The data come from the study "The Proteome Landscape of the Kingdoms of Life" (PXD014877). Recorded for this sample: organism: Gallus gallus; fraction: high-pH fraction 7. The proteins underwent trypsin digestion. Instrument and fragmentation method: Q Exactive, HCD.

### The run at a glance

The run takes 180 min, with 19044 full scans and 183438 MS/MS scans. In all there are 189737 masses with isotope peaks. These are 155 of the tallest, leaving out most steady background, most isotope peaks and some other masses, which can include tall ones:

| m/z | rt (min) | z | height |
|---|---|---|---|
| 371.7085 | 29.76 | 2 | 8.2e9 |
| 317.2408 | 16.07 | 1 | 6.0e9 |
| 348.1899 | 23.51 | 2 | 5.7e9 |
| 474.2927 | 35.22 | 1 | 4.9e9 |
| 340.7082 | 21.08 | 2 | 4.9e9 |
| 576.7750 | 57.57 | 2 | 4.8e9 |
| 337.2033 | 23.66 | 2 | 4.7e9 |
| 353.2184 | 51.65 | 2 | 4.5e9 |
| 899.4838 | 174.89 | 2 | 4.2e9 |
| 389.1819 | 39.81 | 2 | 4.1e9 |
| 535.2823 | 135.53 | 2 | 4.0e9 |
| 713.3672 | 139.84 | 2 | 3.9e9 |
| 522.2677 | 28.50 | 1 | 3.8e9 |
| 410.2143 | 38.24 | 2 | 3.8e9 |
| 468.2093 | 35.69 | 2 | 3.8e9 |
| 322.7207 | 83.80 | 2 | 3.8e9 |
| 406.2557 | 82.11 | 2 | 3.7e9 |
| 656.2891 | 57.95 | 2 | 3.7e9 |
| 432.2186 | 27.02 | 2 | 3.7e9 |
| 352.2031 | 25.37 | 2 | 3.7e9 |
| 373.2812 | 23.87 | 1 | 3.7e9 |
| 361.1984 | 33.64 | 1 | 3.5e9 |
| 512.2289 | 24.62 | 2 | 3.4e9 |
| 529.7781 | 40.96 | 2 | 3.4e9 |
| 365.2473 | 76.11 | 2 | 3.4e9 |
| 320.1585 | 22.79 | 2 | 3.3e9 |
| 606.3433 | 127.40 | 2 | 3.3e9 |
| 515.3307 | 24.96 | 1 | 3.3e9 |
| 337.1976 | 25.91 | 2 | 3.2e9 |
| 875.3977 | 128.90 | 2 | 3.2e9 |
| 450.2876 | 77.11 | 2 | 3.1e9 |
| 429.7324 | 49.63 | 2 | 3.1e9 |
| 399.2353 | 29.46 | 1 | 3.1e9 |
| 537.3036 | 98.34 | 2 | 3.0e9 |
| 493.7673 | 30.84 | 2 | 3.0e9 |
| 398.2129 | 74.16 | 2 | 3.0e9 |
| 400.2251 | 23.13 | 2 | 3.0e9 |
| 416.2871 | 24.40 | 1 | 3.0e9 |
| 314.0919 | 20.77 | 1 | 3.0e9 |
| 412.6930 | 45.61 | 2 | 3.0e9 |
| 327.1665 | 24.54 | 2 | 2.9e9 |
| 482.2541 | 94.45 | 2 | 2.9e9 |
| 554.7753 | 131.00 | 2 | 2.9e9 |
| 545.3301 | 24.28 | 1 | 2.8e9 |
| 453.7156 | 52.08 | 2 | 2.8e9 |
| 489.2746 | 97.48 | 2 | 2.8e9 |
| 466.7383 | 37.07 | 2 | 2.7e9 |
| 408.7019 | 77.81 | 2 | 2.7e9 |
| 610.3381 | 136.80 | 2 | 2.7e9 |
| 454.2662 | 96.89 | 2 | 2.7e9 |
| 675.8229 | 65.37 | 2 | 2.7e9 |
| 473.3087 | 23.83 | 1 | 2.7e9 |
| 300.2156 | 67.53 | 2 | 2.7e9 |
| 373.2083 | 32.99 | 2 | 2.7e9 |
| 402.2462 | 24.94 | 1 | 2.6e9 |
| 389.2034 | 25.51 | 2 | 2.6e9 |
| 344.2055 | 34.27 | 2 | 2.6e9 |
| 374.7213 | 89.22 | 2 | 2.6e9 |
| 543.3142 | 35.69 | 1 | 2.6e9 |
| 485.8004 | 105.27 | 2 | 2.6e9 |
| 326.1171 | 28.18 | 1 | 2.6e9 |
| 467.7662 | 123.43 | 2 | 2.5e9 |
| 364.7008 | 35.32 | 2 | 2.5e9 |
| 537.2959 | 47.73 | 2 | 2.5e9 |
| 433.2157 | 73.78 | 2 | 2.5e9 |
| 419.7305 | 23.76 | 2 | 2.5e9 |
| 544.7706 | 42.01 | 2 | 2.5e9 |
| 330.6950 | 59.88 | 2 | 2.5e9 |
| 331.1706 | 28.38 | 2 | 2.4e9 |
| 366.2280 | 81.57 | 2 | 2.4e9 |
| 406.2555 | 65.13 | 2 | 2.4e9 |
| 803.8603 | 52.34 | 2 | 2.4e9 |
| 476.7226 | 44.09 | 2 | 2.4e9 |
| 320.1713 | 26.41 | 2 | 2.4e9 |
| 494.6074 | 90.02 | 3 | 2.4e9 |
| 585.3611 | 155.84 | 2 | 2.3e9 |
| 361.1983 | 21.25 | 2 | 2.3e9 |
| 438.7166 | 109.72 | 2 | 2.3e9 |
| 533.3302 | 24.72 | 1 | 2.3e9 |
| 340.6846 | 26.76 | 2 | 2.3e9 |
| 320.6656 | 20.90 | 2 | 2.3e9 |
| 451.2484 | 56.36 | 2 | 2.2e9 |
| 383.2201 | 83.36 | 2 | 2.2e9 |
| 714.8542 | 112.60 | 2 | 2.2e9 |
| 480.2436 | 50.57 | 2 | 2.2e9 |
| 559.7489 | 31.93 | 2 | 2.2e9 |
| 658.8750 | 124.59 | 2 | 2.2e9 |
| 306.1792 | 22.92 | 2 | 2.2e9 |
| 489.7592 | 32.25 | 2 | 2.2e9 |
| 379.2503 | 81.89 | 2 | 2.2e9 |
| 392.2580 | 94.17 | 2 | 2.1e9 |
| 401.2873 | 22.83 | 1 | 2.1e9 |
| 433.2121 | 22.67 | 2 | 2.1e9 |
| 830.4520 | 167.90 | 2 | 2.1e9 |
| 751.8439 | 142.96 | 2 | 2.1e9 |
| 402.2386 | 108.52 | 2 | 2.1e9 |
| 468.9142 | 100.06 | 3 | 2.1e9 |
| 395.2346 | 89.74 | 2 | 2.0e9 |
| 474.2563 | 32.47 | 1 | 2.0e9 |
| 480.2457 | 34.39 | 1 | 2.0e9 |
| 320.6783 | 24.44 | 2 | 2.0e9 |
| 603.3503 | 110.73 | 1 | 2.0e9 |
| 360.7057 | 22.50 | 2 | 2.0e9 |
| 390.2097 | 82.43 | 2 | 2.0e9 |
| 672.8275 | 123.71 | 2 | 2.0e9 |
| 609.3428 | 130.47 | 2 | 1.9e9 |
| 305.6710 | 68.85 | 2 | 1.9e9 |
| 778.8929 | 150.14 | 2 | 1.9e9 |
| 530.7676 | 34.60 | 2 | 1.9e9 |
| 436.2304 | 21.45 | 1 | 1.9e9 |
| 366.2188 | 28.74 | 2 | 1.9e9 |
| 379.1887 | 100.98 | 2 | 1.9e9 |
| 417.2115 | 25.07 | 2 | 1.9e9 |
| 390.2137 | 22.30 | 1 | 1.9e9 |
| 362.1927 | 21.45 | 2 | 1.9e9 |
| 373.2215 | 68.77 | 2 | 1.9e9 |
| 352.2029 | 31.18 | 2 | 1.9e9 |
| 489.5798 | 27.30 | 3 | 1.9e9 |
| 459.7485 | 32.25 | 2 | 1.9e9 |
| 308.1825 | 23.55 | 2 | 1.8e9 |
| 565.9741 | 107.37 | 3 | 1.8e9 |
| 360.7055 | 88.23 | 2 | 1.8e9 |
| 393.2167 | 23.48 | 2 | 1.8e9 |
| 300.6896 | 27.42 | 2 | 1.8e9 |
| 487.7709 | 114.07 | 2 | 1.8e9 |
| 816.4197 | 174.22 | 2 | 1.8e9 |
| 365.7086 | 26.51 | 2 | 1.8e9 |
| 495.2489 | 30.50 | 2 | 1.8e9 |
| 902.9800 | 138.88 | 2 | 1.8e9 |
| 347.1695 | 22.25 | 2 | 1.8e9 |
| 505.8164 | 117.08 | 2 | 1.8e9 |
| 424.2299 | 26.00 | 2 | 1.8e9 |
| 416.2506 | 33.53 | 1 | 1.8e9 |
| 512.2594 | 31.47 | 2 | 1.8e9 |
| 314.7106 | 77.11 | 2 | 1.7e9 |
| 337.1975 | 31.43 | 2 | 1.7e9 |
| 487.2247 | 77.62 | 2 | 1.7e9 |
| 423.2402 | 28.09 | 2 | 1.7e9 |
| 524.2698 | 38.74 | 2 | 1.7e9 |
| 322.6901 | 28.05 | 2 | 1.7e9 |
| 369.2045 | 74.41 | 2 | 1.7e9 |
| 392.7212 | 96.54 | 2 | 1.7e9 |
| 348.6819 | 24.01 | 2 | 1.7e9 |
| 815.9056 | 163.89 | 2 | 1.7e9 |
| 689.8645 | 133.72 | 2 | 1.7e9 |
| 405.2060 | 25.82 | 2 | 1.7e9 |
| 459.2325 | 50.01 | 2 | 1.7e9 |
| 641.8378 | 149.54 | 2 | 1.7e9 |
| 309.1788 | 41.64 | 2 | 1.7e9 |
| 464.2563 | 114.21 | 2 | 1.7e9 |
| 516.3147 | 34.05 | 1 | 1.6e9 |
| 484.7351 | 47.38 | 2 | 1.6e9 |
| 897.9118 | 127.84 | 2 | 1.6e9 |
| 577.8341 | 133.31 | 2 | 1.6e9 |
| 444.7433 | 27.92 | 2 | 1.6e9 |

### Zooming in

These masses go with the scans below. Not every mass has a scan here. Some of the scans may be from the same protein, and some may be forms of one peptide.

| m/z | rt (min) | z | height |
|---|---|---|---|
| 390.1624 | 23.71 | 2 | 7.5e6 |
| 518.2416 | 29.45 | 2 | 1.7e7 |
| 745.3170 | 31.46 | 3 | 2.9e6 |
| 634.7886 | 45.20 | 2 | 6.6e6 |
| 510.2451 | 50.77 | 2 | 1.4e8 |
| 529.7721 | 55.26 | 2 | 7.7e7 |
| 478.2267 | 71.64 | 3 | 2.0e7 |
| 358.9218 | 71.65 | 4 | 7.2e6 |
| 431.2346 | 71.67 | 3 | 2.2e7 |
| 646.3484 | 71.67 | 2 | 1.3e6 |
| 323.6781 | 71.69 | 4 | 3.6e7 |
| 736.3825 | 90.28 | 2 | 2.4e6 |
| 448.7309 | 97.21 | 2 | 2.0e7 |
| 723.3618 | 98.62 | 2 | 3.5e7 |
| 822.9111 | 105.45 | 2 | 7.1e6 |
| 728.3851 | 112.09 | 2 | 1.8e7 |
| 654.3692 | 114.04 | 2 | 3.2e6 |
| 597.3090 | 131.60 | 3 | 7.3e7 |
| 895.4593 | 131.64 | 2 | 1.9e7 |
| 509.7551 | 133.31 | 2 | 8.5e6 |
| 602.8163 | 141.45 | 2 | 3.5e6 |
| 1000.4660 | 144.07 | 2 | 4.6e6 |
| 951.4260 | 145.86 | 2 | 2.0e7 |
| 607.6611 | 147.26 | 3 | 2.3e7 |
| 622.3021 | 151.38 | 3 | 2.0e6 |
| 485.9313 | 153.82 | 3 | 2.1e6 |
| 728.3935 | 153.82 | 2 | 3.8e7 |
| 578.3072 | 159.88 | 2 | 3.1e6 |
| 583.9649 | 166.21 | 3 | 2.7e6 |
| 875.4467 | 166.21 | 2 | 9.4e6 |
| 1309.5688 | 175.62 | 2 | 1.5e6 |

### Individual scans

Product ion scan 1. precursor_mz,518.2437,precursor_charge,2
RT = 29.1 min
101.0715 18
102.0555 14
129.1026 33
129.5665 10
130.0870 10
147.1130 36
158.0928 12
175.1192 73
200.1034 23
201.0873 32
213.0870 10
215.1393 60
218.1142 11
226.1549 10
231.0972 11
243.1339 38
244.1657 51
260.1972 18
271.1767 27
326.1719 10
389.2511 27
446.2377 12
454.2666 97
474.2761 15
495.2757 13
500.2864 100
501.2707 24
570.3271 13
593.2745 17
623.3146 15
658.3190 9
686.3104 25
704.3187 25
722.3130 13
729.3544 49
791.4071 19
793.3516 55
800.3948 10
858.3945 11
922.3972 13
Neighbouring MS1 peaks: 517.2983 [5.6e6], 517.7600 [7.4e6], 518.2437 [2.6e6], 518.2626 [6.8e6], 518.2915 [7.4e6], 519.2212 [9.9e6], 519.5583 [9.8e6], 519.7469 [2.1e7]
Sequence: LEAEM(+15.99)EAAR [0.99]
From: Paraspeckle component 1 (PSPC1, Q5ZK88)
Peak identities:
* 175.1192 = y1
* 446.2377 = y4
* 593.2745 = y5
* 722.3130 = y6
* 793.3516 = y7
* 922.3972 = y8
* 243.1339 = b2
* 158.0928 = y1-NH3
* 658.3190 = y6-CH4SO
* 729.3544 = y7-CH4SO
* 858.3945 = y8-CH4SO
* 215.1393 = a2
* 102.0555 = immonium E

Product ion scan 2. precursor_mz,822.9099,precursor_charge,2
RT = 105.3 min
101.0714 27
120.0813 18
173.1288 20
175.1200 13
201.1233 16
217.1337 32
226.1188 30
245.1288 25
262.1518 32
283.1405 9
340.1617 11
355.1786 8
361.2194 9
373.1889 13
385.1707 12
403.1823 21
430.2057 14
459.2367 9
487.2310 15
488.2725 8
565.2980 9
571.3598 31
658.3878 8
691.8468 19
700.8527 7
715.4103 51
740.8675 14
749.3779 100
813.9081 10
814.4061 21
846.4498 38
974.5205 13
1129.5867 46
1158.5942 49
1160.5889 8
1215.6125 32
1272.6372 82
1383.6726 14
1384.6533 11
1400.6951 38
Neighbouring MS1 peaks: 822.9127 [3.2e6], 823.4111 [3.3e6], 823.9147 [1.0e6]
Sequence: FPQGGPSQMGSPLVSR [0.99]
From: Paraspeckle component 1 (PSPC1, Q5ZK88)
Peak identities:
* 175.1200 = y1
* 262.1518 = y2
* 361.2194 = y3
* 571.3598 = y5
* 658.3878 = y6
* 715.4103 = y7
* 846.4498 = y8
* 1158.5942 = y11
* 1215.6125 = y12
* 1272.6372 = y13
* 1400.6951 = y14
* 700.8527 = y14^2+
* 749.3779 = y15^2+
* 245.1288 = b2
* 373.1889 = b3
* 430.2057 = b4
* 487.2310 = b5
* 1383.6726 = b14
* 691.8468 = y14-H2O^2+
* 740.8675 = y15-NH3^2+
* 355.1786 = b3-H2O
* 217.1337 = a2
* 459.2367 = a5
* 813.9081 = parent-H2O^2+
* 814.4061 = parent-NH3^2+
* 226.1188 = internal PQ
* 283.1405 = internal PQG
* 340.1617 = internal PQGG
* 101.0714 = immonium Q
* 120.0813 = immonium F

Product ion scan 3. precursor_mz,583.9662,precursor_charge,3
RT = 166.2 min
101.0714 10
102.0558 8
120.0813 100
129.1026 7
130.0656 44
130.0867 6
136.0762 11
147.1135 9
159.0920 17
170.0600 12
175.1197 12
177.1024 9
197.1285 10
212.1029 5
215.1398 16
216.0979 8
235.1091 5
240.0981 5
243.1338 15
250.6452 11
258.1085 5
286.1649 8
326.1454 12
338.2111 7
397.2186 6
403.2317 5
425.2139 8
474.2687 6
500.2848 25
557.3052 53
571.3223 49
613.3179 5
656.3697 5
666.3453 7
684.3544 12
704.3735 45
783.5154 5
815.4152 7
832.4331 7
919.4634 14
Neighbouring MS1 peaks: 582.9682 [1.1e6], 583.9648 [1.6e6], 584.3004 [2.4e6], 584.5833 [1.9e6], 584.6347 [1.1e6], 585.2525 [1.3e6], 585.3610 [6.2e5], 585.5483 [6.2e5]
Sequence: ELLEQAFSQFGPVER [0.99]
From: Paraspeckle component 1 (PSPC1, Q5ZK88)
Peak identities:
* 175.1197 = y1
* 403.2317 = y3
* 500.2848 = y4
* 250.6452 = y4^2+
* 557.3052 = y5
* 704.3735 = y6
* 832.4331 = y7
* 919.4634 = y8
* 243.1338 = b2
* 613.3179 = b5
* 684.3544 = b6
* 815.4152 = y7-NH3
* 338.2111 = b3-H2O
* 666.3453 = b6-H2O
* 102.0558 = a1
* 215.1398 = a2
* 197.1285 = internal PV
* 216.0979 = internal SQ
* 235.1091 = internal FS
* 240.0981 = internal EQ-H2O
* 258.1085 = internal EQ
* 101.0714 = immonium Q
* 120.0813 = immonium F

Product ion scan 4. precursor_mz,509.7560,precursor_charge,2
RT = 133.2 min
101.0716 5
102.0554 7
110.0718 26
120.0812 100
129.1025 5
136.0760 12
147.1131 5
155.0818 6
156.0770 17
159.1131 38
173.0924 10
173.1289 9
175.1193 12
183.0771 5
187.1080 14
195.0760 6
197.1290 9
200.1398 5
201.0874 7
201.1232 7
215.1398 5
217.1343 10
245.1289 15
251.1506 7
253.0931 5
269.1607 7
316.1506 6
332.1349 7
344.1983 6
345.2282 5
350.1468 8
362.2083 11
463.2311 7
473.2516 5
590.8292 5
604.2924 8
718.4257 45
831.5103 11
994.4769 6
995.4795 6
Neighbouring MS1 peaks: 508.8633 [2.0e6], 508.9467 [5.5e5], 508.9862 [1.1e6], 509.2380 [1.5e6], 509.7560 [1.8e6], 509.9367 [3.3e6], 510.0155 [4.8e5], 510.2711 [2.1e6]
Sequence: SVEVMGFLH [0.90]
From: Importin-11 (IPO11, A0A8V0YDA3)
Peak identities:
* 156.0770 = y1
* 269.1607 = y2
* 473.2516 = y4
* 604.2924 = y5
* 187.1080 = b2
* 316.1506 = b3
* 251.1506 = y2-H2O
* 159.1131 = a2
* 102.0554 = immonium E
* 110.0718 = immonium H
* 120.0812 = immonium F

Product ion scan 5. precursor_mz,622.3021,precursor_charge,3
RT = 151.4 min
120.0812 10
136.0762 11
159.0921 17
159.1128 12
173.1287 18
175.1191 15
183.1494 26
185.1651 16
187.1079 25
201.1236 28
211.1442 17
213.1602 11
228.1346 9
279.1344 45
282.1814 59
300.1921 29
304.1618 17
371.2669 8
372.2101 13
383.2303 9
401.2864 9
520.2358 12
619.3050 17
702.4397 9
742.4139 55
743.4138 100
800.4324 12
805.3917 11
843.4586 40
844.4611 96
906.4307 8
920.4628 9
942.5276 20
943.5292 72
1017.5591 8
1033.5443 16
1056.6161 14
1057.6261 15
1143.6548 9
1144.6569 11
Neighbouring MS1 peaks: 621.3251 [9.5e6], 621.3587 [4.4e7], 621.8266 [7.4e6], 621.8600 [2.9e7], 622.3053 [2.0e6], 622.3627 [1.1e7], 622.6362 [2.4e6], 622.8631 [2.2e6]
Sequence: SGDHYLSVVTWVTDER via the M+1 peak [0.90]
From: Dipeptidyl peptidase 4 (DPP4, A0A8V0ZN73)
Peak identities:
* 175.1191 = y1
* 304.1618 = y2
* 520.2358 = y4
* 619.3050 = y5
* 805.3917 = y6
* 906.4307 = y7
* 136.0762 = immonium Y
* 159.0921 = immonium W

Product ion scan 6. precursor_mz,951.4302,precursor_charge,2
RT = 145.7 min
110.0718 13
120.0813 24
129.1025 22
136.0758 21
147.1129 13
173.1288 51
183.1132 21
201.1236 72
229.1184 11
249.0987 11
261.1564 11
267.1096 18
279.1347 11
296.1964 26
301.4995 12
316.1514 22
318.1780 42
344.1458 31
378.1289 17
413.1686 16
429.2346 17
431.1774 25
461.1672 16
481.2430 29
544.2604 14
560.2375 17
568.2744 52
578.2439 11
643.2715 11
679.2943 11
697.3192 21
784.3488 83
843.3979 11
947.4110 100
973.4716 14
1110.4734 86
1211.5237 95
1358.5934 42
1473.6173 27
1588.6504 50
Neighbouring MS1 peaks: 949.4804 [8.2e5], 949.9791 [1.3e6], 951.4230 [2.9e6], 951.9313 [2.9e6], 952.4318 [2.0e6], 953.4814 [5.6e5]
Sequence: LSIDDFTYYSESYGNK [0.99]
From: ATPase H+ transporting accessory protein 1 (ATP6AP1, A0A8V0X6K8)
Peak identities:
* 147.1129 = y1
* 261.1564 = y2
* 318.1780 = y3
* 481.2430 = y4
* 568.2744 = y5
* 697.3192 = y6
* 784.3488 = y7
* 947.4110 = y8
* 1110.4734 = y9
* 1211.5237 = y10
* 1358.5934 = y11
* 1473.6173 = y12
* 1588.6504 = y13
* 201.1236 = b2
* 429.2346 = b4
* 544.2604 = b5
* 129.1025 = y1-H2O
* 183.1132 = b2-H2O
* 296.1964 = b3-H2O
* 173.1288 = a2
* 229.1184 = internal ID
* 316.1514 = internal SID
* 344.1458 = internal IDD
* 378.1289 = internal DDF
* 431.1774 = internal SIDD
* 120.0813 = immonium F
* 136.0758 = immonium Y

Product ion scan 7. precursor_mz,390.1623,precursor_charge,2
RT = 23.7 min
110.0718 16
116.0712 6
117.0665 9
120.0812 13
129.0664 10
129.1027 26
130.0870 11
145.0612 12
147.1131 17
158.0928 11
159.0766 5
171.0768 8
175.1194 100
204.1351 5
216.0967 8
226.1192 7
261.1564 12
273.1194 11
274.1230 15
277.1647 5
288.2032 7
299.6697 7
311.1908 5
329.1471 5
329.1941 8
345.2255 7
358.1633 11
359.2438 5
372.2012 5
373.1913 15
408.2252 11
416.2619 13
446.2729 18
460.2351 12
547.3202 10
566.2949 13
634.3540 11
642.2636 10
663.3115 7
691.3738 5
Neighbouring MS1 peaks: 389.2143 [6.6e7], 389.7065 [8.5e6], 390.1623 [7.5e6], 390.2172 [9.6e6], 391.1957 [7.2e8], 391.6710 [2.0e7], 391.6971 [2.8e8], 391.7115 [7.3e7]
Sequence: M(+15.99)GDMGPR [0.95]
From: Paraspeckle component 1 (PSPC1, Q5ZK88)
Peak identities:
* 175.1194 = y1
* 329.1941 = y3
* 460.2351 = y4
* 158.0928 = y1-NH3
* 358.1633 = parent-CH4SO^2+

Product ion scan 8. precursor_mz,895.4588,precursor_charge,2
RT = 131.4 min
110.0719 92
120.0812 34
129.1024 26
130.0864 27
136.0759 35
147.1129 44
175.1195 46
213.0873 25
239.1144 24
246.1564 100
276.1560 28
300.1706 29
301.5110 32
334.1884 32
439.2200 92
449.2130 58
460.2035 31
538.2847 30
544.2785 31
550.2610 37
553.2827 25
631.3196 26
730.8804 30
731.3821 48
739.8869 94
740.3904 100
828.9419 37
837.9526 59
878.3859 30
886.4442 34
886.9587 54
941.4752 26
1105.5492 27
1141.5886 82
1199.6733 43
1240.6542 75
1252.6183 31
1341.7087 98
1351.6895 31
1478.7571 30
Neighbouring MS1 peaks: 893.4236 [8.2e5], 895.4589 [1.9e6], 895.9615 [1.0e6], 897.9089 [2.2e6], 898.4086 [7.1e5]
Sequence: DPVHTVSLQQFVYEK [0.99]
From: Importin-11 (IPO11, A0A8V0YDA3)
Peak identities:
* 147.1129 = y1
* 276.1560 = y2
* 439.2200 = y3
* 538.2847 = y4
* 941.4752 = y7
* 1141.5886 = y9
* 1240.6542 = y10
* 1341.7087 = y11
* 1478.7571 = y12
* 739.8869 = y12^2+
* 837.9526 = y14^2+
* 213.0873 = b2
* 449.2130 = b4
* 550.2610 = b5
* 1105.5492 = b10
* 553.2827 = b10^2+
* 1252.6183 = b11
* 1351.6895 = b12
* 129.1024 = y1-H2O
* 130.0864 = y1-NH3
* 730.8804 = y12-H2O^2+
* 731.3821 = y12-NH3^2+
* 828.9419 = y14-H2O^2+
* 631.3196 = b6-H2O
* 544.2785 = b10-H2O^2+
* 886.4442 = parent-H2O^2+
* 886.9587 = parent-NH3^2+
* 239.1144 = internal HT
* 334.1884 = internal PVH
* 110.0719 = immonium H
* 120.0812 = immonium F
* 136.0759 = immonium Y
* 740.3904 = y12^2+ 13C

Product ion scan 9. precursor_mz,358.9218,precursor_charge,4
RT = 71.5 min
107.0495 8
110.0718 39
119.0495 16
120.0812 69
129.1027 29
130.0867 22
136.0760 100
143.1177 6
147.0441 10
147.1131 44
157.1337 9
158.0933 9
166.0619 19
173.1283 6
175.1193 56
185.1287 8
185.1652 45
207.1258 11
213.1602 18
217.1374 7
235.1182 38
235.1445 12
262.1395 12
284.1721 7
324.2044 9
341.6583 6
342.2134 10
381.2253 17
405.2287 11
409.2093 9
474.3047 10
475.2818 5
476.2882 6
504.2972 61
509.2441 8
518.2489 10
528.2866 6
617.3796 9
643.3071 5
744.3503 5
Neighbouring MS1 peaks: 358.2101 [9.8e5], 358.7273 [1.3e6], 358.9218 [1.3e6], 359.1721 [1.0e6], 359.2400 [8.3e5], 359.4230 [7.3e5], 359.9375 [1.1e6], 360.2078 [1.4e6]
Sequence: YPHPGHTSFFDK [0.99]
From: Nuclear distribution protein nudE-like 1 (NDEL1, Q5ZKH4)
Peak identities:
* 147.1131 = y1
* 262.1395 = y2
* 409.2093 = y3
* 643.3071 = y5
* 744.3503 = y6
* 518.2489 = y9^2+
* 129.1027 = y1-H2O
* 130.0867 = y1-NH3
* 509.2441 = y9-H2O^2+
* 207.1258 = internal PH-CO
* 235.1182 = internal PH
* 110.0718 = immonium H
* 120.0812 = immonium F
* 136.0760 = immonium Y

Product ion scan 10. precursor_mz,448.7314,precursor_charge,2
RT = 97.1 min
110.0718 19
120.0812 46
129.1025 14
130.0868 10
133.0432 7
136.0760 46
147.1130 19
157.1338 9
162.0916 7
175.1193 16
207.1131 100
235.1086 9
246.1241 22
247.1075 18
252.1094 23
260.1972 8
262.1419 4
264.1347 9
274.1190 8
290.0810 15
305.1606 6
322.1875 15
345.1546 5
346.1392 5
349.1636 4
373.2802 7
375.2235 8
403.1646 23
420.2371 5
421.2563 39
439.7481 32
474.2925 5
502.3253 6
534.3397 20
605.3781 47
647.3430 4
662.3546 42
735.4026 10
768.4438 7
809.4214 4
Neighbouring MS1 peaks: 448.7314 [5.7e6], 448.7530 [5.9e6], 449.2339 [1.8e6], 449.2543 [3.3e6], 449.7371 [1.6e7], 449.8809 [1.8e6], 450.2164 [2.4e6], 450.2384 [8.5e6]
Sequence: SFC(+57.02)ELLK [0.95]
From: Importin-11 (IPO11, A0A8V0YDA3)
Peak identities:
* 147.1130 = y1
* 260.1972 = y2
* 373.2802 = y3
* 502.3253 = y4
* 662.3546 = y5
* 809.4214 = y6
* 235.1086 = b2
* 129.1025 = y1-H2O
* 130.0868 = y1-NH3
* 207.1131 = a2
* 403.1646 = internal C(+57.02)EL
* 120.0812 = immonium F
* 133.0432 = immonium C(cam)
Probably mixed in: QYAIVFR/2 at m/z 448.75, with y1 175.1193, y2 322.1875, y3 421.2563, y4 534.3397, y5 605.3781, y6 768.4438

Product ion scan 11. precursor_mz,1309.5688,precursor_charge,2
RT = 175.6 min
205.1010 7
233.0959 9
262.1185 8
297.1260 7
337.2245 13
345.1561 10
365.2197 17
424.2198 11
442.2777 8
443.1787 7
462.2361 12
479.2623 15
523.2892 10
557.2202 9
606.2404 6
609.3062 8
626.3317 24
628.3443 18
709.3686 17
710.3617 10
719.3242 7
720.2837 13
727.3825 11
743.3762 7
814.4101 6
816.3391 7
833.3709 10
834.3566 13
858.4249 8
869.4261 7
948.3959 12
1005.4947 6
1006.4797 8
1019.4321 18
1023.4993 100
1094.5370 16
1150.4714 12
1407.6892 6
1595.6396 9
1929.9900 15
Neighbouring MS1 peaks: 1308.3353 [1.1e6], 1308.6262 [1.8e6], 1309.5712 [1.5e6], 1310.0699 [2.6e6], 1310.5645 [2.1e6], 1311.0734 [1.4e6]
Sequence: NPTDEYLDAMMNEAPGPINFTMF [0.90]
From: Myosin regulatory light chain 2, smooth muscle minor isoform (P24032) (or a close relative)
Peak identities:
* 297.1260 = y2
* 869.4261 = y7
* 1023.4993 = y9
* 1094.5370 = y10
* 557.2202 = b5
* 720.2837 = b6
* 833.3709 = b7
* 948.3959 = b8
* 1019.4321 = b9
* 1150.4714 = b10
* 1595.6396 = b14
* 1005.4947 = y9-H2O
* 1006.4797 = y9-NH3
* 816.3391 = b7-NH3
* 205.1010 = internal TM-CO
* 233.0959 = internal TM
* 262.1185 = internal NF
* 365.2197 = internal PGPI
* 443.1787 = internal PTDE
* 479.2623 = internal PGPIN
* 606.2404 = internal PTDEY
* 626.3317 = internal PGPINF
* 719.3242 = internal PTDEYL

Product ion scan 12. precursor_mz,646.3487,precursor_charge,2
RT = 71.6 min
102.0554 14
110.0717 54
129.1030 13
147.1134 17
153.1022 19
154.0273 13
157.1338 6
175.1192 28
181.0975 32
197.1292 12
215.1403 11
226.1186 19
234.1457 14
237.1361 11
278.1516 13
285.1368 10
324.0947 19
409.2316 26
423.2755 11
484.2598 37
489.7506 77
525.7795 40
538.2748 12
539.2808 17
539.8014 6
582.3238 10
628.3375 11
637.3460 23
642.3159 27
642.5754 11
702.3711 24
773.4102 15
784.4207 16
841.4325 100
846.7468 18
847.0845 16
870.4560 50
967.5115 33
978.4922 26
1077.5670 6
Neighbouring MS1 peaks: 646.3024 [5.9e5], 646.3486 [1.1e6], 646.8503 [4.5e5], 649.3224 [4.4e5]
Sequence: LTVHGFVEPHR [0.99]
From: Importin-11 (IPO11, A0A8V0YDA3)
Peak identities:
* 175.1192 = y1
* 409.2316 = y3
* 538.2748 = y4
* 637.3460 = y5
* 784.4207 = y6
* 841.4325 = y7
* 978.4922 = y8
* 489.7506 = y8^2+
* 1077.5670 = y9
* 539.2808 = y9^2+
* 215.1403 = b2
* 197.1292 = b2-H2O
* 237.1361 = internal VH
* 102.0554 = immonium E
* 110.0717 = immonium H

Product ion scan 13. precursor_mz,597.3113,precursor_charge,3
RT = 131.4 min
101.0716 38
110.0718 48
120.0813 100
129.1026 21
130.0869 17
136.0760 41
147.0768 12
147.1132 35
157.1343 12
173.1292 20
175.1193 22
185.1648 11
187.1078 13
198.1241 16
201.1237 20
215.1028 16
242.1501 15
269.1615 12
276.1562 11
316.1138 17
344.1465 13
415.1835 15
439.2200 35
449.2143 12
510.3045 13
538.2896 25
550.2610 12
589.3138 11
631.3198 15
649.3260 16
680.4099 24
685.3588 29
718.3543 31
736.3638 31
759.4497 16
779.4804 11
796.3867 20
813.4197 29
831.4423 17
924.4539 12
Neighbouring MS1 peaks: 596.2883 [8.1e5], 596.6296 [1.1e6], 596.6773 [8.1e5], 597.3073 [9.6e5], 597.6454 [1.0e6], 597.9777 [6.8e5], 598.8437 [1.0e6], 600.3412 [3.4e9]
Same neutral mass as scan 8, in a different charge state and at about the same time. Shared peaks include that scan's b4, b5, y1, y2, y3 and y4.
Sequence: DPVHTVSLQQFVYEK [0.99]
From: Importin-11 (IPO11, A0A8V0YDA3)
Peak identities:
* 147.1132 = y1
* 276.1562 = y2
* 439.2200 = y3
* 538.2896 = y4
* 685.3588 = y5
* 813.4197 = y6
* 449.2143 = b4
* 550.2610 = b5
* 649.3260 = b6
* 736.3638 = b7
* 129.1026 = y1-H2O
* 130.0869 = y1-NH3
* 796.3867 = y6-NH3
* 924.4539 = y7-NH3
* 631.3198 = b6-H2O
* 718.3543 = b7-H2O
* 831.4423 = b8-H2O
* 173.1292 = internal TV-CO
* 187.1078 = internal VS
* 201.1237 = internal TV
* 242.1501 = internal LQ
* 101.0716 = immonium Q
* 110.0718 = immonium H
* 120.0813 = immonium F
* 136.0760 = immonium Y

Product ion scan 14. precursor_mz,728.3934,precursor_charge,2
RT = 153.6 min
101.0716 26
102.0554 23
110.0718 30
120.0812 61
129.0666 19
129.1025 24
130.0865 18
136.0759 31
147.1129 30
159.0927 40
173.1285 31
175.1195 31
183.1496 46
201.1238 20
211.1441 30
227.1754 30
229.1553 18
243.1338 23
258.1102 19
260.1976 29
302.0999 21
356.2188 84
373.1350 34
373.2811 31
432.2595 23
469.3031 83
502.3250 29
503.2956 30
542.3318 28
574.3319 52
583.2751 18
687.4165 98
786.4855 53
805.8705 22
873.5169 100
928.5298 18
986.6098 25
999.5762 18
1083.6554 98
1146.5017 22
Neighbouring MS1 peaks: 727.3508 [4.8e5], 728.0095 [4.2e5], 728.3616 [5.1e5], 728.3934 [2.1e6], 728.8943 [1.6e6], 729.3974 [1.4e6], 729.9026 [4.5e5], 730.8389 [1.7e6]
Sequence: AGEDPLSVLAAGTVR [0.99]
From: Sulfhydryl oxidase (QSOX2, A0A8V1AD29)
Peak identities:
* 175.1195 = y1
* 432.2595 = y4
* 503.2956 = y5
* 574.3319 = y6
* 687.4165 = y7
* 786.4855 = y8
* 873.5169 = y9
* 986.6098 = y10
* 1083.6554 = y11
* 542.3318 = y11^2+
* 129.0666 = b2
* 258.1102 = b3
* 373.1350 = b4
* 583.2751 = b6
* 101.0716 = a2
* 173.1285 = internal LS-CO
* 183.1496 = internal PL-CO
* 201.1238 = internal LS
* 211.1441 = internal PL
* 302.0999 = internal GED
* 102.0554 = immonium E

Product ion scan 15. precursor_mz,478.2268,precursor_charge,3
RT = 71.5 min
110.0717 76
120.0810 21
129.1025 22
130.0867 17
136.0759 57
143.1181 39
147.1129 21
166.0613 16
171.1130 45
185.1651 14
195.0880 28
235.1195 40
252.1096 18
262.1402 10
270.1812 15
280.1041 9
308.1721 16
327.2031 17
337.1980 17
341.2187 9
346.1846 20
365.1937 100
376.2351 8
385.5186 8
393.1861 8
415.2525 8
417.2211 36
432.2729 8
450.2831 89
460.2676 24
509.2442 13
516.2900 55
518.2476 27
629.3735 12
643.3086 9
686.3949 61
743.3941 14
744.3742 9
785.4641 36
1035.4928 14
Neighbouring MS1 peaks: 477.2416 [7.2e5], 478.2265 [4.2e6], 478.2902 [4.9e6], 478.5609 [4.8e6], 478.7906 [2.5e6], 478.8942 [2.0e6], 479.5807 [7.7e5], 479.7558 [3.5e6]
The same neutral mass as scan 9, at another charge and at about the same time. The peaks in common include that scan's y1, y2, y5 and y9^2+.
Sequence: YPHPGHTSFFDK [0.90]
From: Nuclear distribution protein nudE-like 1 (NDEL1, Q5ZKH4)
Peak identities:
* 147.1129 = y1
* 262.1402 = y2
* 643.3086 = y5
* 1035.4928 = y9
* 518.2476 = y9^2+
* 129.1025 = y1-H2O
* 130.0867 = y1-NH3
* 509.2442 = y9-H2O^2+
* 393.1861 = internal PGHT
* 110.0717 = immonium H
* 120.0810 = immonium F
* 136.0759 = immonium Y

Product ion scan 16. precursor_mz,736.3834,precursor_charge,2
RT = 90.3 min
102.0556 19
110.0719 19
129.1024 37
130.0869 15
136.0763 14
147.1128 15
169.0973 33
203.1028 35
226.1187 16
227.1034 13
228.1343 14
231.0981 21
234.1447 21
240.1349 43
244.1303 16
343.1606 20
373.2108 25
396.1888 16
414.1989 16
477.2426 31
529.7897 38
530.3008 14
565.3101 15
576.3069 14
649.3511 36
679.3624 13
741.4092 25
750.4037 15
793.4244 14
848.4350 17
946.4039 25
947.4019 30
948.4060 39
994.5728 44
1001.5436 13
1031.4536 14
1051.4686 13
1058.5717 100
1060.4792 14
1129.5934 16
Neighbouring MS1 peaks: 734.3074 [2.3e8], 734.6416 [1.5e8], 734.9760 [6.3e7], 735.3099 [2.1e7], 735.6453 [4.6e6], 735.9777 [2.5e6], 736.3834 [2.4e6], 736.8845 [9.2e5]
Sequence: SSPAAPLGM(+15.99)VGGGGGLK [0.90]
From: Paraspeckle component 1 (PSPC1, Q5ZK88)
Peak identities:
* 147.1128 = y1
* 848.4350 = y10
* 1058.5717 = y12
* 529.7897 = y12^2+
* 1129.5934 = y13
* 565.3101 = y13^2+
* 649.3511 = y15^2+
* 343.1606 = b4
* 414.1989 = b5
* 129.1024 = y1-H2O
* 130.0869 = y1-NH3
* 994.5728 = y12-CH4SO
* 396.1888 = b5-H2O
* 244.1303 = a3
* 228.1343 = internal GGL
* 240.1349 = internal PAA

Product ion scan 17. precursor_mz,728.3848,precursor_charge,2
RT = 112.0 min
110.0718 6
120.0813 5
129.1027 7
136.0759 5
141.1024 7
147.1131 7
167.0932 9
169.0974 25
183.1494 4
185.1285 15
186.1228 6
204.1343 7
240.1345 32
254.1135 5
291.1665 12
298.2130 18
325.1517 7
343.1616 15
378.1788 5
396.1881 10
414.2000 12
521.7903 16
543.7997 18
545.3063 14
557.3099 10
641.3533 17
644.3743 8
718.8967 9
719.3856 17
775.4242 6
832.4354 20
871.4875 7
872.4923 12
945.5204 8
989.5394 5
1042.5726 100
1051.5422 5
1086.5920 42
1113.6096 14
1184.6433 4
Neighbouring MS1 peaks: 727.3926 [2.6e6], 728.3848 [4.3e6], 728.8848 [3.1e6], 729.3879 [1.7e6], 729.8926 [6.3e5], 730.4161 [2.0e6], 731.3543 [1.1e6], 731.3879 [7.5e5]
Against scan 16, this peptide measures about 16.00 Da lighter. The peaks in common include that scan's b4, b5 and y1. Moved by the same mass, divided by the ion's charge: that scan's y10 to 832.4354, y12 to 1042.5726, y12^2+ to 521.7903, y13 to 1113.6096, y13^2+ to 557.3099.
Sequence: SSPAAPLGMVGGGGGLK [0.98]
From: Paraspeckle component 1 (PSPC1, Q5ZK88)
Peak identities:
* 147.1131 = y1
* 545.3063 = y7
* 644.3743 = y8
* 832.4354 = y10
* 945.5204 = y11
* 1042.5726 = y12
* 521.7903 = y12^2+
* 1113.6096 = y13
* 557.3099 = y13^2+
* 1184.6433 = y14
* 641.3533 = y15^2+
* 343.1616 = b4
* 414.2000 = b5
* 129.1027 = y1-H2O
* 254.1135 = b3-H2O
* 325.1517 = b4-H2O
* 396.1881 = b5-H2O
* 719.3856 = parent-H2O^2+
* 141.1024 = internal PA-CO
* 169.0974 = internal PA
* 240.1345 = internal PAA

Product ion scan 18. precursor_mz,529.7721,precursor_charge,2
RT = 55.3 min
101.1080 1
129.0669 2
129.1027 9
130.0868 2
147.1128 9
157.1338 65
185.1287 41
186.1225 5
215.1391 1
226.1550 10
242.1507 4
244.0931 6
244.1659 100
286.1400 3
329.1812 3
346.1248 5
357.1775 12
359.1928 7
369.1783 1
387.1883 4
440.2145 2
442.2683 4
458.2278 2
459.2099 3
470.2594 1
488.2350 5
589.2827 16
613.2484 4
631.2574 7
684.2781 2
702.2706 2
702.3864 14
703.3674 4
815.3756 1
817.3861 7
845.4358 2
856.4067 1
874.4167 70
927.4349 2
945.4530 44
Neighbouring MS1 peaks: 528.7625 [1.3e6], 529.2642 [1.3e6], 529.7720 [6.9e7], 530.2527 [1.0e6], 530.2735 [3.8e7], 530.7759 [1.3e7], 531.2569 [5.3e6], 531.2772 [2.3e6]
Sequence: LAGDLTEDPK [0.99]
From: Sulfhydryl oxidase (QSOX2, A0A8V1AD29)
Peak identities:
* 147.1128 = y1
* 244.1659 = y2
* 359.1928 = y3
* 488.2350 = y4
* 589.2827 = y5
* 874.4167 = y8
* 945.4530 = y9
* 185.1287 = b2
* 242.1507 = b3
* 357.1775 = b4
* 470.2594 = b5
* 815.3756 = b8
* 129.1027 = y1-H2O
* 130.0868 = y1-NH3
* 226.1550 = y2-H2O
* 286.1400 = y5-H2O^2+
* 856.4067 = y8-H2O
* 927.4349 = y9-H2O
* 157.1338 = a2
* 329.1812 = a4
* 442.2683 = a5
* 129.0669 = internal AG
* 215.1391 = internal LT
* 244.0931 = internal AGD
* 346.1248 = internal TED
* 387.1883 = internal GDLT
* 459.2099 = internal DLTE
* 101.1080 = immonium K

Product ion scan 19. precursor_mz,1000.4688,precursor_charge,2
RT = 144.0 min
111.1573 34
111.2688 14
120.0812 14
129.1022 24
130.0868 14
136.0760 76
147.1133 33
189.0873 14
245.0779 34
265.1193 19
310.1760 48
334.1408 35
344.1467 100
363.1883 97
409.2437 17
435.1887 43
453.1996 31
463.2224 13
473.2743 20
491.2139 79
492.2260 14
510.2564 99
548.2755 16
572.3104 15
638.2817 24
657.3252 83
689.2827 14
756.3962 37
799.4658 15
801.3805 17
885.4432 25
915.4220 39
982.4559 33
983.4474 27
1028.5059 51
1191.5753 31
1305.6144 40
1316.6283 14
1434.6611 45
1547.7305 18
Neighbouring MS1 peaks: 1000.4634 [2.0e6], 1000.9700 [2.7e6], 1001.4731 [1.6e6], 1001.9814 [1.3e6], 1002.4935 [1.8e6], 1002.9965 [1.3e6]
Sequence: STYTLENYLNNDYVYK [0.99]
From: Dipeptidyl peptidase 4 (DPP4, A0A8V0ZN73)
Peak identities:
* 147.1133 = y1
* 310.1760 = y2
* 409.2437 = y3
* 572.3104 = y4
* 801.3805 = y6
* 915.4220 = y7
* 1028.5059 = y8
* 1191.5753 = y9
* 1305.6144 = y10
* 1434.6611 = y11
* 1547.7305 = y12
* 189.0873 = b2
* 453.1996 = b4
* 129.1022 = y1-H2O
* 130.0868 = y1-NH3
* 334.1408 = b3-H2O
* 435.1887 = b4-H2O
* 548.2755 = b5-H2O
* 265.1193 = internal TY
* 136.0760 = immonium Y

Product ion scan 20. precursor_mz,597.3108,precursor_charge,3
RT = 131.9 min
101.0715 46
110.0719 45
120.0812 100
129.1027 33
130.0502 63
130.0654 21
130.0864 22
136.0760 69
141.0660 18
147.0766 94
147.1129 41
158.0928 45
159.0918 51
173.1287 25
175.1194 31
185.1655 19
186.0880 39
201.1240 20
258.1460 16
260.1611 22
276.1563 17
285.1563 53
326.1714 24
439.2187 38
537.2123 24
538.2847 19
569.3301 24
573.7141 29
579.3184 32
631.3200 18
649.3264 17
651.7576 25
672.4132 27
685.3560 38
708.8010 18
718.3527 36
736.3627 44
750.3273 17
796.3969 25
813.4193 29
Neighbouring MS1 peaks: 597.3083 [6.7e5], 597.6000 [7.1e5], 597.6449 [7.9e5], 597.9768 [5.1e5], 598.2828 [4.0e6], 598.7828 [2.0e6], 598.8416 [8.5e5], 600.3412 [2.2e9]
Same precursor as scan 13. Shared peaks include scan 13's b6, b7, y1, y2, y3, y4, y5 and y6.
Sequence: DPVHTVSLQQFVYEK [0.99]
From: Importin-11 (IPO11, A0A8V0YDA3)
Peak identities:
* 147.1129 = y1
* 276.1563 = y2
* 439.2187 = y3
* 538.2847 = y4
* 685.3560 = y5
* 813.4193 = y6
* 649.3264 = b6
* 736.3627 = b7
* 129.1027 = y1-H2O
* 130.0864 = y1-NH3
* 258.1460 = y2-H2O
* 796.3969 = y6-NH3
* 631.3200 = b6-H2O
* 718.3527 = b7-H2O
* 173.1287 = internal TV-CO
* 201.1240 = internal TV
* 101.0715 = immonium Q
* 110.0719 = immonium H
* 120.0812 = immonium F
* 136.0760 = immonium Y

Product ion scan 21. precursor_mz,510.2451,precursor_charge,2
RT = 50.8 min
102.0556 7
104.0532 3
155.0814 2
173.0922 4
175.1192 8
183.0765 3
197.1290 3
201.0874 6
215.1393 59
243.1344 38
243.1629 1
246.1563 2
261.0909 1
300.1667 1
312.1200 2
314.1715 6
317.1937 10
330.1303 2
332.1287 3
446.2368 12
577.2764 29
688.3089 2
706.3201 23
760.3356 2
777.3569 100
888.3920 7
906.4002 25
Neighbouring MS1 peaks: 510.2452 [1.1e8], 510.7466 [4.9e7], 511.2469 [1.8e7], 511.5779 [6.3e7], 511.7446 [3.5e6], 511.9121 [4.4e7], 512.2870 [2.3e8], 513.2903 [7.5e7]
Compared with scan 1, the neutral mass is about 16.00 Da lighter. Recurring here: that scan's b2, y1 and y4. Moved by the same mass: that scan's y5 to 577.2764, y6 to 706.3201, y7 to 777.3569, y8 to 906.4002.
Sequence: LEAEMEAAR [0.99]
From: Paraspeckle component 1 (PSPC1, Q5ZK88)
Peak identities:
* 175.1192 = y1
* 246.1563 = y2
* 317.1937 = y3
* 446.2368 = y4
* 577.2764 = y5
* 706.3201 = y6
* 777.3569 = y7
* 906.4002 = y8
* 243.1344 = b2
* 314.1715 = b3
* 300.1667 = y3-NH3
* 688.3089 = y6-H2O
* 760.3356 = y7-NH3
* 888.3920 = y8-H2O
* 215.1393 = a2
* 173.0922 = internal EA-CO
* 183.0765 = internal EA-H2O
* 201.0874 = internal EA
* 261.0909 = internal EM
* 312.1200 = internal EAE-H2O
* 330.1303 = internal EAE
* 332.1287 = internal AEM
* 102.0556 = immonium E
* 104.0532 = immonium M

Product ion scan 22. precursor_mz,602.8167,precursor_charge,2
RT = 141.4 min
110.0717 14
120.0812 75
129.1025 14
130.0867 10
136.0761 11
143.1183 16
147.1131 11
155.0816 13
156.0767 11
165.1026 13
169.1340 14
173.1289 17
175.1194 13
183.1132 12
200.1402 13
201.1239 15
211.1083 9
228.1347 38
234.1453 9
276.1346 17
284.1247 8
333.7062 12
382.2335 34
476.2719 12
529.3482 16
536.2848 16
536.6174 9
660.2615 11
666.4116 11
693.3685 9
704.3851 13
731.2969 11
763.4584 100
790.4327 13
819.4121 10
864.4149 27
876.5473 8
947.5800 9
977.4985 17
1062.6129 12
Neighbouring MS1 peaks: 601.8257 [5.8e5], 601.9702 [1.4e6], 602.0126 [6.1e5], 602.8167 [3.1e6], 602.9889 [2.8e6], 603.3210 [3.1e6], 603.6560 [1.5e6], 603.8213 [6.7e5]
Sequence: LNIC(+57.02)DIIESK [0.99]
From: CASP8-associated protein 2 (CASP8AP2, A0A8V0XIV3)
Peak identities:
* 147.1131 = y1
* 234.1453 = y2
* 476.2719 = y4
* 704.3851 = y6
* 864.4149 = y7
* 977.4985 = y8
* 228.1347 = b2
* 129.1025 = y1-H2O
* 130.0867 = y1-NH3
* 211.1083 = b2-NH3
* 200.1402 = a2

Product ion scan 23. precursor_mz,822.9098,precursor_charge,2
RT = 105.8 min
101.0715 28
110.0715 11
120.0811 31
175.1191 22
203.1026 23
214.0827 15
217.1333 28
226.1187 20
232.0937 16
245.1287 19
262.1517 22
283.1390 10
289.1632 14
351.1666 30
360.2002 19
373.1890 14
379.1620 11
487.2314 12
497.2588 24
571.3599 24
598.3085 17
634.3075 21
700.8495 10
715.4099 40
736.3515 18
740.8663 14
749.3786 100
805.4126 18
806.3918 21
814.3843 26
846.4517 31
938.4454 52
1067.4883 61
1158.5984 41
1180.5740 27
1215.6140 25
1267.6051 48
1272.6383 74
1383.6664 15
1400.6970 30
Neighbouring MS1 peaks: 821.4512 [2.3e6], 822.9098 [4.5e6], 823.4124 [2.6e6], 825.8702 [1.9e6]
Same precursor as scan 2. The peaks in common include scan 2's y7, y8, y11, y12, y13, y14, y14^2+ and y15^2+.
Sequence: FPQGGPSQMGSPLVSR [0.99]
From: Paraspeckle component 1 (PSPC1, Q5ZK88)
Peak identities:
* 175.1191 = y1
* 262.1517 = y2
* 571.3599 = y5
* 715.4099 = y7
* 846.4517 = y8
* 1158.5984 = y11
* 1215.6140 = y12
* 1272.6383 = y13
* 1400.6970 = y14
* 700.8495 = y14^2+
* 749.3786 = y15^2+
* 245.1287 = b2
* 373.1890 = b3
* 487.2314 = b5
* 1383.6664 = b14
* 740.8663 = y15-NH3^2+
* 217.1333 = a2
* 226.1187 = internal PQ
* 283.1390 = internal PQG
* 101.0715 = immonium Q
* 120.0811 = immonium F

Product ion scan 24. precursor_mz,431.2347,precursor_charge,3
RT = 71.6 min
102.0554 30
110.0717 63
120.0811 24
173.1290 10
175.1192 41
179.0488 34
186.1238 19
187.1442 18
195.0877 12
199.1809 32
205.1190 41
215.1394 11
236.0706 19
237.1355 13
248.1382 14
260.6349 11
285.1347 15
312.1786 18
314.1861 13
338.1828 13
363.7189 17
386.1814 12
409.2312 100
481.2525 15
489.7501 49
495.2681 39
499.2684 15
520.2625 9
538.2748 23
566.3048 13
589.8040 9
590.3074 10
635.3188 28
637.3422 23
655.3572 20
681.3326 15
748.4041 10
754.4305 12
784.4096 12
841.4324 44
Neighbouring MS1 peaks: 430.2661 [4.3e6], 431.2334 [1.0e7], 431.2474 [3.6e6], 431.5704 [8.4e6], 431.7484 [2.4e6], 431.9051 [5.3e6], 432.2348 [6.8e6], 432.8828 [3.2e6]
The same neutral mass as scan 12, in a different charge state and at about the same time. The peaks in common include that scan's b2, y1, y3, y4, y5, y6, y7 and y8^2+.
Sequence: LTVHGFVEPHR [0.99]
From: Importin-11 (IPO11, A0A8V0YDA3)
Peak identities:
* 175.1192 = y1
* 312.1786 = y2
* 409.2312 = y3
* 205.1190 = y3^2+
* 538.2748 = y4
* 637.3422 = y5
* 784.4096 = y6
* 841.4324 = y7
* 489.7501 = y8^2+
* 589.8040 = y10^2+
* 215.1394 = b2
* 655.3572 = b6
* 754.4305 = b7
* 520.2625 = y4-H2O
* 260.6349 = y4-H2O^2+
* 187.1442 = a2
* 195.0877 = internal HG
* 237.1355 = internal VH
* 338.1828 = internal TVH
* 102.0554 = immonium E
* 110.0717 = immonium H
* 120.0811 = immonium F
* 590.3074 = y10^2+ 13C

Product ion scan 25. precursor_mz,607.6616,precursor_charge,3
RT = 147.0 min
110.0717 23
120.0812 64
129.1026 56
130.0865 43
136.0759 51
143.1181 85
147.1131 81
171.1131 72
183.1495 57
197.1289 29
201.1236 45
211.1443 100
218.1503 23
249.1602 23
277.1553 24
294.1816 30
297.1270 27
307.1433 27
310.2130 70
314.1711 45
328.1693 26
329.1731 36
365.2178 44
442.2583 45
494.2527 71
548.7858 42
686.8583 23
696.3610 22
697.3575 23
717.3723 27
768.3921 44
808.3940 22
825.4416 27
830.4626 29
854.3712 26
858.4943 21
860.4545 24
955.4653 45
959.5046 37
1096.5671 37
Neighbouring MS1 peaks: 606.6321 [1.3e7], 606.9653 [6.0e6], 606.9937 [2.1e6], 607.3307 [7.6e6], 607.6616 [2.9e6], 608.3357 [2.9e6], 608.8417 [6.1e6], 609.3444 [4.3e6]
Sequence: no confident match

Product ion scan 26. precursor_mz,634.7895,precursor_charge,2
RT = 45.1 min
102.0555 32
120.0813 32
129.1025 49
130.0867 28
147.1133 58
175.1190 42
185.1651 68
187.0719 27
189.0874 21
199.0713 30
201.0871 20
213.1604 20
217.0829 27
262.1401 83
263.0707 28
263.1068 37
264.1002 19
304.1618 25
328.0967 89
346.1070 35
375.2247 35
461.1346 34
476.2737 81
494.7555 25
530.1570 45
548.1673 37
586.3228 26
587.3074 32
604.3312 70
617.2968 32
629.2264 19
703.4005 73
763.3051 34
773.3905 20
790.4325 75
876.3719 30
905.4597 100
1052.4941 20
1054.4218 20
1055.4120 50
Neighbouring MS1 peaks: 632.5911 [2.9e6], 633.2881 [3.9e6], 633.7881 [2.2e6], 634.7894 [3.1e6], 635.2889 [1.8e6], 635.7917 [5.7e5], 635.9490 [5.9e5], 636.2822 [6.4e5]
Sequence: ESM(+15.99)DSVQTLDK [0.99]
From: Sulfhydryl oxidase (QSOX2, A0A8V1AD29)
Peak identities:
* 147.1133 = y1
* 262.1401 = y2
* 375.2247 = y3
* 476.2737 = y4
* 604.3312 = y5
* 703.4005 = y6
* 790.4325 = y7
* 905.4597 = y8
* 1052.4941 = y9
* 217.0829 = b2
* 129.1025 = y1-H2O
* 130.0867 = y1-NH3
* 586.3228 = y5-H2O
* 587.3074 = y5-NH3
* 199.0713 = b2-H2O
* 346.1070 = b3-H2O
* 461.1346 = b4-H2O
* 548.1673 = b5-H2O
* 102.0555 = a1
* 189.0874 = a2
* 263.0707 = internal M(+15.99)D

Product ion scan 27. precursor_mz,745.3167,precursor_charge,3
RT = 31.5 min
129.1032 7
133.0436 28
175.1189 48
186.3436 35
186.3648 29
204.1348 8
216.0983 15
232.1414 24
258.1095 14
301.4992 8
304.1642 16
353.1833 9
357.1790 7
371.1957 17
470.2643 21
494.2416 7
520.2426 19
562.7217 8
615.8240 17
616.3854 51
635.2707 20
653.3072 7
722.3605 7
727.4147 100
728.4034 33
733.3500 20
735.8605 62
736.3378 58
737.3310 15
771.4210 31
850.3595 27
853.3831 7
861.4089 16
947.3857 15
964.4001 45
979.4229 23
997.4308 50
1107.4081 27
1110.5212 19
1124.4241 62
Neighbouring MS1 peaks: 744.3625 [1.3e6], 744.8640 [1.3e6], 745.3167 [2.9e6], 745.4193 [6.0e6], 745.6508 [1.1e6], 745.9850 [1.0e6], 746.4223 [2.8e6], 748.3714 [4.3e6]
Sequence: EVHQSTGNSGIC(+57.02)NNTDSEER [0.99]
From: CASP8-associated protein 2 (CASP8AP2, A0A8V0XIV3)
Peak identities:
* 175.1189 = y1
* 304.1642 = y2
* 520.2426 = y4
* 635.2707 = y5
* 850.3595 = y7
* 964.4001 = y8
* 1124.4241 = y9
* 562.7217 = y9^2+
* 494.2416 = b4
* 853.3831 = b8
* 997.4308 = b10
* 1110.5212 = b11
* 947.3857 = y8-NH3
* 1107.4081 = y9-NH3
* 979.4229 = b10-H2O
* 133.0436 = immonium C(cam)

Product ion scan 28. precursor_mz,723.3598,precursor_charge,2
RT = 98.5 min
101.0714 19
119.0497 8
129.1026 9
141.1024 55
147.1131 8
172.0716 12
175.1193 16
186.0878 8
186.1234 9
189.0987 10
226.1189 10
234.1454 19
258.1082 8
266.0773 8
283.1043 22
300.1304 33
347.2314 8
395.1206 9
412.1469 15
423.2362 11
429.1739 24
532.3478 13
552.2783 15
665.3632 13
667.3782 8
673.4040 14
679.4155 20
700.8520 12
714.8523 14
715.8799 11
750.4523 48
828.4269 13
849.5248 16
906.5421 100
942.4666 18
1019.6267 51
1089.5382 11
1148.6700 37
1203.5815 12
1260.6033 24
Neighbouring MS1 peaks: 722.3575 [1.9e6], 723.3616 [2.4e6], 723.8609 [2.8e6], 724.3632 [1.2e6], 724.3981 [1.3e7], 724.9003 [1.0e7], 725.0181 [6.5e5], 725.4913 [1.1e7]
Sequence: K(+57.02)GNFNYIEFTR [0.75]; else (+57.02)-KGNFNYIEFTR [0.15]
Localization is not certain.
From: Myosin regulatory light chain 2, smooth muscle minor isoform (P24032) (or a close relative)
Peak identities (best match):
* 175.1193 = y1
* 423.2362 = y3
* 552.2783 = y4
* 665.3632 = y5
* 828.4269 = y6
* 942.4666 = y7
* 1089.5382 = y8
* 1203.5815 = y9
* 1260.6033 = y10
* 226.1189 = b2-NH3
* 714.8523 = parent-NH3^2+

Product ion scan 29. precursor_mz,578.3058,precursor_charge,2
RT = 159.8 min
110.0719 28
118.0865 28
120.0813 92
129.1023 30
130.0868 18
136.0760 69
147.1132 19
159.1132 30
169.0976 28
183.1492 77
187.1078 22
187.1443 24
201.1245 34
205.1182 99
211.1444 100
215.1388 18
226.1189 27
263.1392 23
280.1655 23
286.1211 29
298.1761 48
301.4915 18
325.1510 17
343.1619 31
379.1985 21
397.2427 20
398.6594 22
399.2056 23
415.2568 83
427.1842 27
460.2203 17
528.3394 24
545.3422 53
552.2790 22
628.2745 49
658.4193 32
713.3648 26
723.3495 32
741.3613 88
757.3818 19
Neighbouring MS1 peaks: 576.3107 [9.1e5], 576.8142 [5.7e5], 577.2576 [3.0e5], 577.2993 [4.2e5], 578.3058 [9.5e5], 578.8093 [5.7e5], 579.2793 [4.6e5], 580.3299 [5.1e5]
Sequence: PSSAPGMLPLSV [0.90]
From: Nuclear distribution protein nudE-like 1 (NDEL1, Q5ZKH4)
Peak identities:
* 118.0865 = y1
* 205.1182 = y2
* 415.2568 = y4
* 528.3394 = y5
* 343.1619 = b4
* 628.2745 = b7
* 741.3613 = b8
* 187.1078 = y2-H2O
* 397.2427 = y4-H2O
* 325.1510 = b4-H2O
* 723.3495 = b8-H2O
* 713.3648 = a8
* 226.1189 = internal APG
* 280.1655 = internal PLS-H2O
* 286.1211 = internal PGM
* 298.1761 = internal PLS
* 399.2056 = internal PGML

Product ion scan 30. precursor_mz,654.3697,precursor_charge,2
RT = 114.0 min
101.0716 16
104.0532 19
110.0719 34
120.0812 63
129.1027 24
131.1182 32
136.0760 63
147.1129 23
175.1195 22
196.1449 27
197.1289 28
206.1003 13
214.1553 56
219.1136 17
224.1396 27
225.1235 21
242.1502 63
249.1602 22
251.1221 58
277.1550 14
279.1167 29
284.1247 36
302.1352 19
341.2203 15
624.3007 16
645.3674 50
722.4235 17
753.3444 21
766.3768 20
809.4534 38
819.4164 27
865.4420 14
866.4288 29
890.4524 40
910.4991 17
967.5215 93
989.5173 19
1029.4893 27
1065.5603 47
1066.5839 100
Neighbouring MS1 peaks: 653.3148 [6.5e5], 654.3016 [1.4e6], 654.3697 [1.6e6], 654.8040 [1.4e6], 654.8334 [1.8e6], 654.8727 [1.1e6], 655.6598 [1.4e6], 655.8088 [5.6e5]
Sequence: QLVGTSSLYLAR [0.99]
From: ATPase H+ transporting accessory protein 1 (ATP6AP1, A0A8V0X6K8)
Peak identities:
* 175.1195 = y1
* 722.4235 = y6
* 809.4534 = y7
* 910.4991 = y8
* 967.5215 = y9
* 1066.5839 = y10
* 242.1502 = b2
* 341.2203 = b3
* 224.1396 = b2-H2O
* 225.1235 = b2-NH3
* 101.0716 = a1
* 214.1553 = a2
* 645.3674 = parent-H2O^2+
* 249.1602 = internal LY-CO
* 277.1550 = internal LY
* 136.0760 = immonium Y

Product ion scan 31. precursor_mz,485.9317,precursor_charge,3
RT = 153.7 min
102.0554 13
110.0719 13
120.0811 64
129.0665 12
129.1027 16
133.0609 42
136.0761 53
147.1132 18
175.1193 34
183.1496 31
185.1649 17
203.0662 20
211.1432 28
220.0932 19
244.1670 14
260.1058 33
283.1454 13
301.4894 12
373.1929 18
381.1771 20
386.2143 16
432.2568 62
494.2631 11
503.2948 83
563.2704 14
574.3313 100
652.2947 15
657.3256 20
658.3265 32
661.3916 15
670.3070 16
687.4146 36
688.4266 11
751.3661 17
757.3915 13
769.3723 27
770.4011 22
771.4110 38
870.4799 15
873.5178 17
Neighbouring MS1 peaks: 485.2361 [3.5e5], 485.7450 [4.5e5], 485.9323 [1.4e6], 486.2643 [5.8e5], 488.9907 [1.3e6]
The same neutral mass as scan 14, at another charge and at about the same time. The peaks in common include scan 14's b2, y1, y4, y5, y6, y7 and y9.
Sequence: AGEDPLSVLAAGTVR [0.99]
From: Sulfhydryl oxidase (QSOX2, A0A8V1AD29)
Peak identities:
* 175.1193 = y1
* 432.2568 = y4
* 503.2948 = y5
* 574.3313 = y6
* 687.4146 = y7
* 873.5178 = y9
* 129.0665 = b2
* 670.3070 = b7
* 769.3723 = b8
* 652.2947 = b7-H2O
* 751.3661 = b8-H2O
* 102.0554 = immonium E

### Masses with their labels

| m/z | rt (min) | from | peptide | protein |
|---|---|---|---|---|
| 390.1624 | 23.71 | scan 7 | M(+15.99)GDMGPR | PSPC1 |
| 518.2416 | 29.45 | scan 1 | LEAEM(+15.99)EAAR | PSPC1 |
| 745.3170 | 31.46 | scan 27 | EVHQSTGNSGIC(+57.02)NNTDSEER | CASP8AP2 |
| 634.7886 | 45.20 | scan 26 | ESM(+15.99)DSVQTLDK | QSOX2 |
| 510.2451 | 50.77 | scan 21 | LEAEMEAAR | PSPC1 |
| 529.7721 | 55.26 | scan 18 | LAGDLTEDPK | QSOX2 |
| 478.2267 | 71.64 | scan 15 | YPHPGHTSFFDK | NDEL1 |
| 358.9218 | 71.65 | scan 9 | YPHPGHTSFFDK | NDEL1 |
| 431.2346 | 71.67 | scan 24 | LTVHGFVEPHR | IPO11 |
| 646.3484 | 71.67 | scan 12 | LTVHGFVEPHR | IPO11 |
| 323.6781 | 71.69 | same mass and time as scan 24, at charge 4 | LTVHGFVEPHR | IPO11 |
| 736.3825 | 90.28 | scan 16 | SSPAAPLGM(+15.99)VGGGGGLK | PSPC1 |
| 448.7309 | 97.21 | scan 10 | SFC(+57.02)ELLK | IPO11 |
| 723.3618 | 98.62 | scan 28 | K(+57.02)GNFNYIEFTR (site uncertain) | Myosin regulatory light chain 2, smooth muscle minor isoform (P24032) (or a close relative) |
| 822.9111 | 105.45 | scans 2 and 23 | FPQGGPSQMGSPLVSR | PSPC1 |
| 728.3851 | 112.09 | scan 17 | SSPAAPLGMVGGGGGLK | PSPC1 |
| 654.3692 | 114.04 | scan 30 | QLVGTSSLYLAR | ATP6AP1 |
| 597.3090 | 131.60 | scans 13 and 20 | DPVHTVSLQQFVYEK | IPO11 |
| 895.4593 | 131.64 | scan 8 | DPVHTVSLQQFVYEK | IPO11 |
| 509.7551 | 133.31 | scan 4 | SVEVMGFLH | IPO11 |
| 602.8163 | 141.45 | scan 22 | LNIC(+57.02)DIIESK | CASP8AP2 |
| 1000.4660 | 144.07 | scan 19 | STYTLENYLNNDYVYK | DPP4 |
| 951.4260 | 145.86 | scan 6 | LSIDDFTYYSESYGNK | ATP6AP1 |
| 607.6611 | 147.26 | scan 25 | no label | - |
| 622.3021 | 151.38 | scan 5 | SGDHYLSVVTWVTDER via the M+1 peak | DPP4 |
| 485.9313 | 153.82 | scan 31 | AGEDPLSVLAAGTVR | QSOX2 |
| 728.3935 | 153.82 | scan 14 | AGEDPLSVLAAGTVR | QSOX2 |
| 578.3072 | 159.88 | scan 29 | PSSAPGMLPLSV | NDEL1 |
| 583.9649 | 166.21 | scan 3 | ELLEQAFSQFGPVER | PSPC1 |
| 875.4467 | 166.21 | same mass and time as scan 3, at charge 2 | ELLEQAFSQFGPVER | PSPC1 |
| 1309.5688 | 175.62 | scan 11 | NPTDEYLDAMMNEAPGPINFTMF | Myosin regulatory light chain 2, smooth muscle minor isoform (P24032) (or a close relative) |

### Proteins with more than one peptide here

- Scans 1, 2, 3, 7, 16, 17, 21 and 23: 5 peptides of Paraspeckle component 1 (PSPC1, Q5ZK88). These scans cover residues 15-31, 169-183, 303-311, 393-399 and 467-482 of its 523 residues.
- Scans 4, 8, 10, 12, 13, 20 and 24: 4 peptides of Importin-11 (IPO11, A0A8V0YDA3). These scans cover residues 268-287, 779-785 and 973-987 of its 1022 residues.
- Scans 5 and 19: 2 peptides of Dipeptidyl peptidase 4 (DPP4, A0A8V0ZN73). These scans cover residues 40-55 and 290-305 of its 783 residues.
- Scans 6 and 30: 2 peptides of ATPase H+ transporting accessory protein 1 (ATP6AP1, A0A8V0X6K8). These scans cover residues 78-93 and 356-367 of its 455 residues.
- Scans 9, 15 and 29: 2 peptides of Nuclear distribution protein nudE-like 1 (NDEL1, Q5ZKH4). These scans cover residues 303-314 and 332-343 of its 343 residues.
- Scans 11 and 28: 2 peptides of Myosin regulatory light chain 2, smooth muscle minor isoform (P24032). These scans cover residues 64-86 and 151-161 of its 172 residues. Each could also come from a close relative.
- Scans 14, 18, 26 and 31: 3 peptides of Sulfhydryl oxidase (QSOX2, A0A8V1AD29). These scans cover residues 26-40, 461-471 and 487-496 of its 671 residues.
- Scans 22 and 27: 2 peptides of CASP8-associated protein 2 (CASP8AP2, A0A8V0XIV3). These scans cover residues 275-294 and 1201-1210 of its 2019 residues.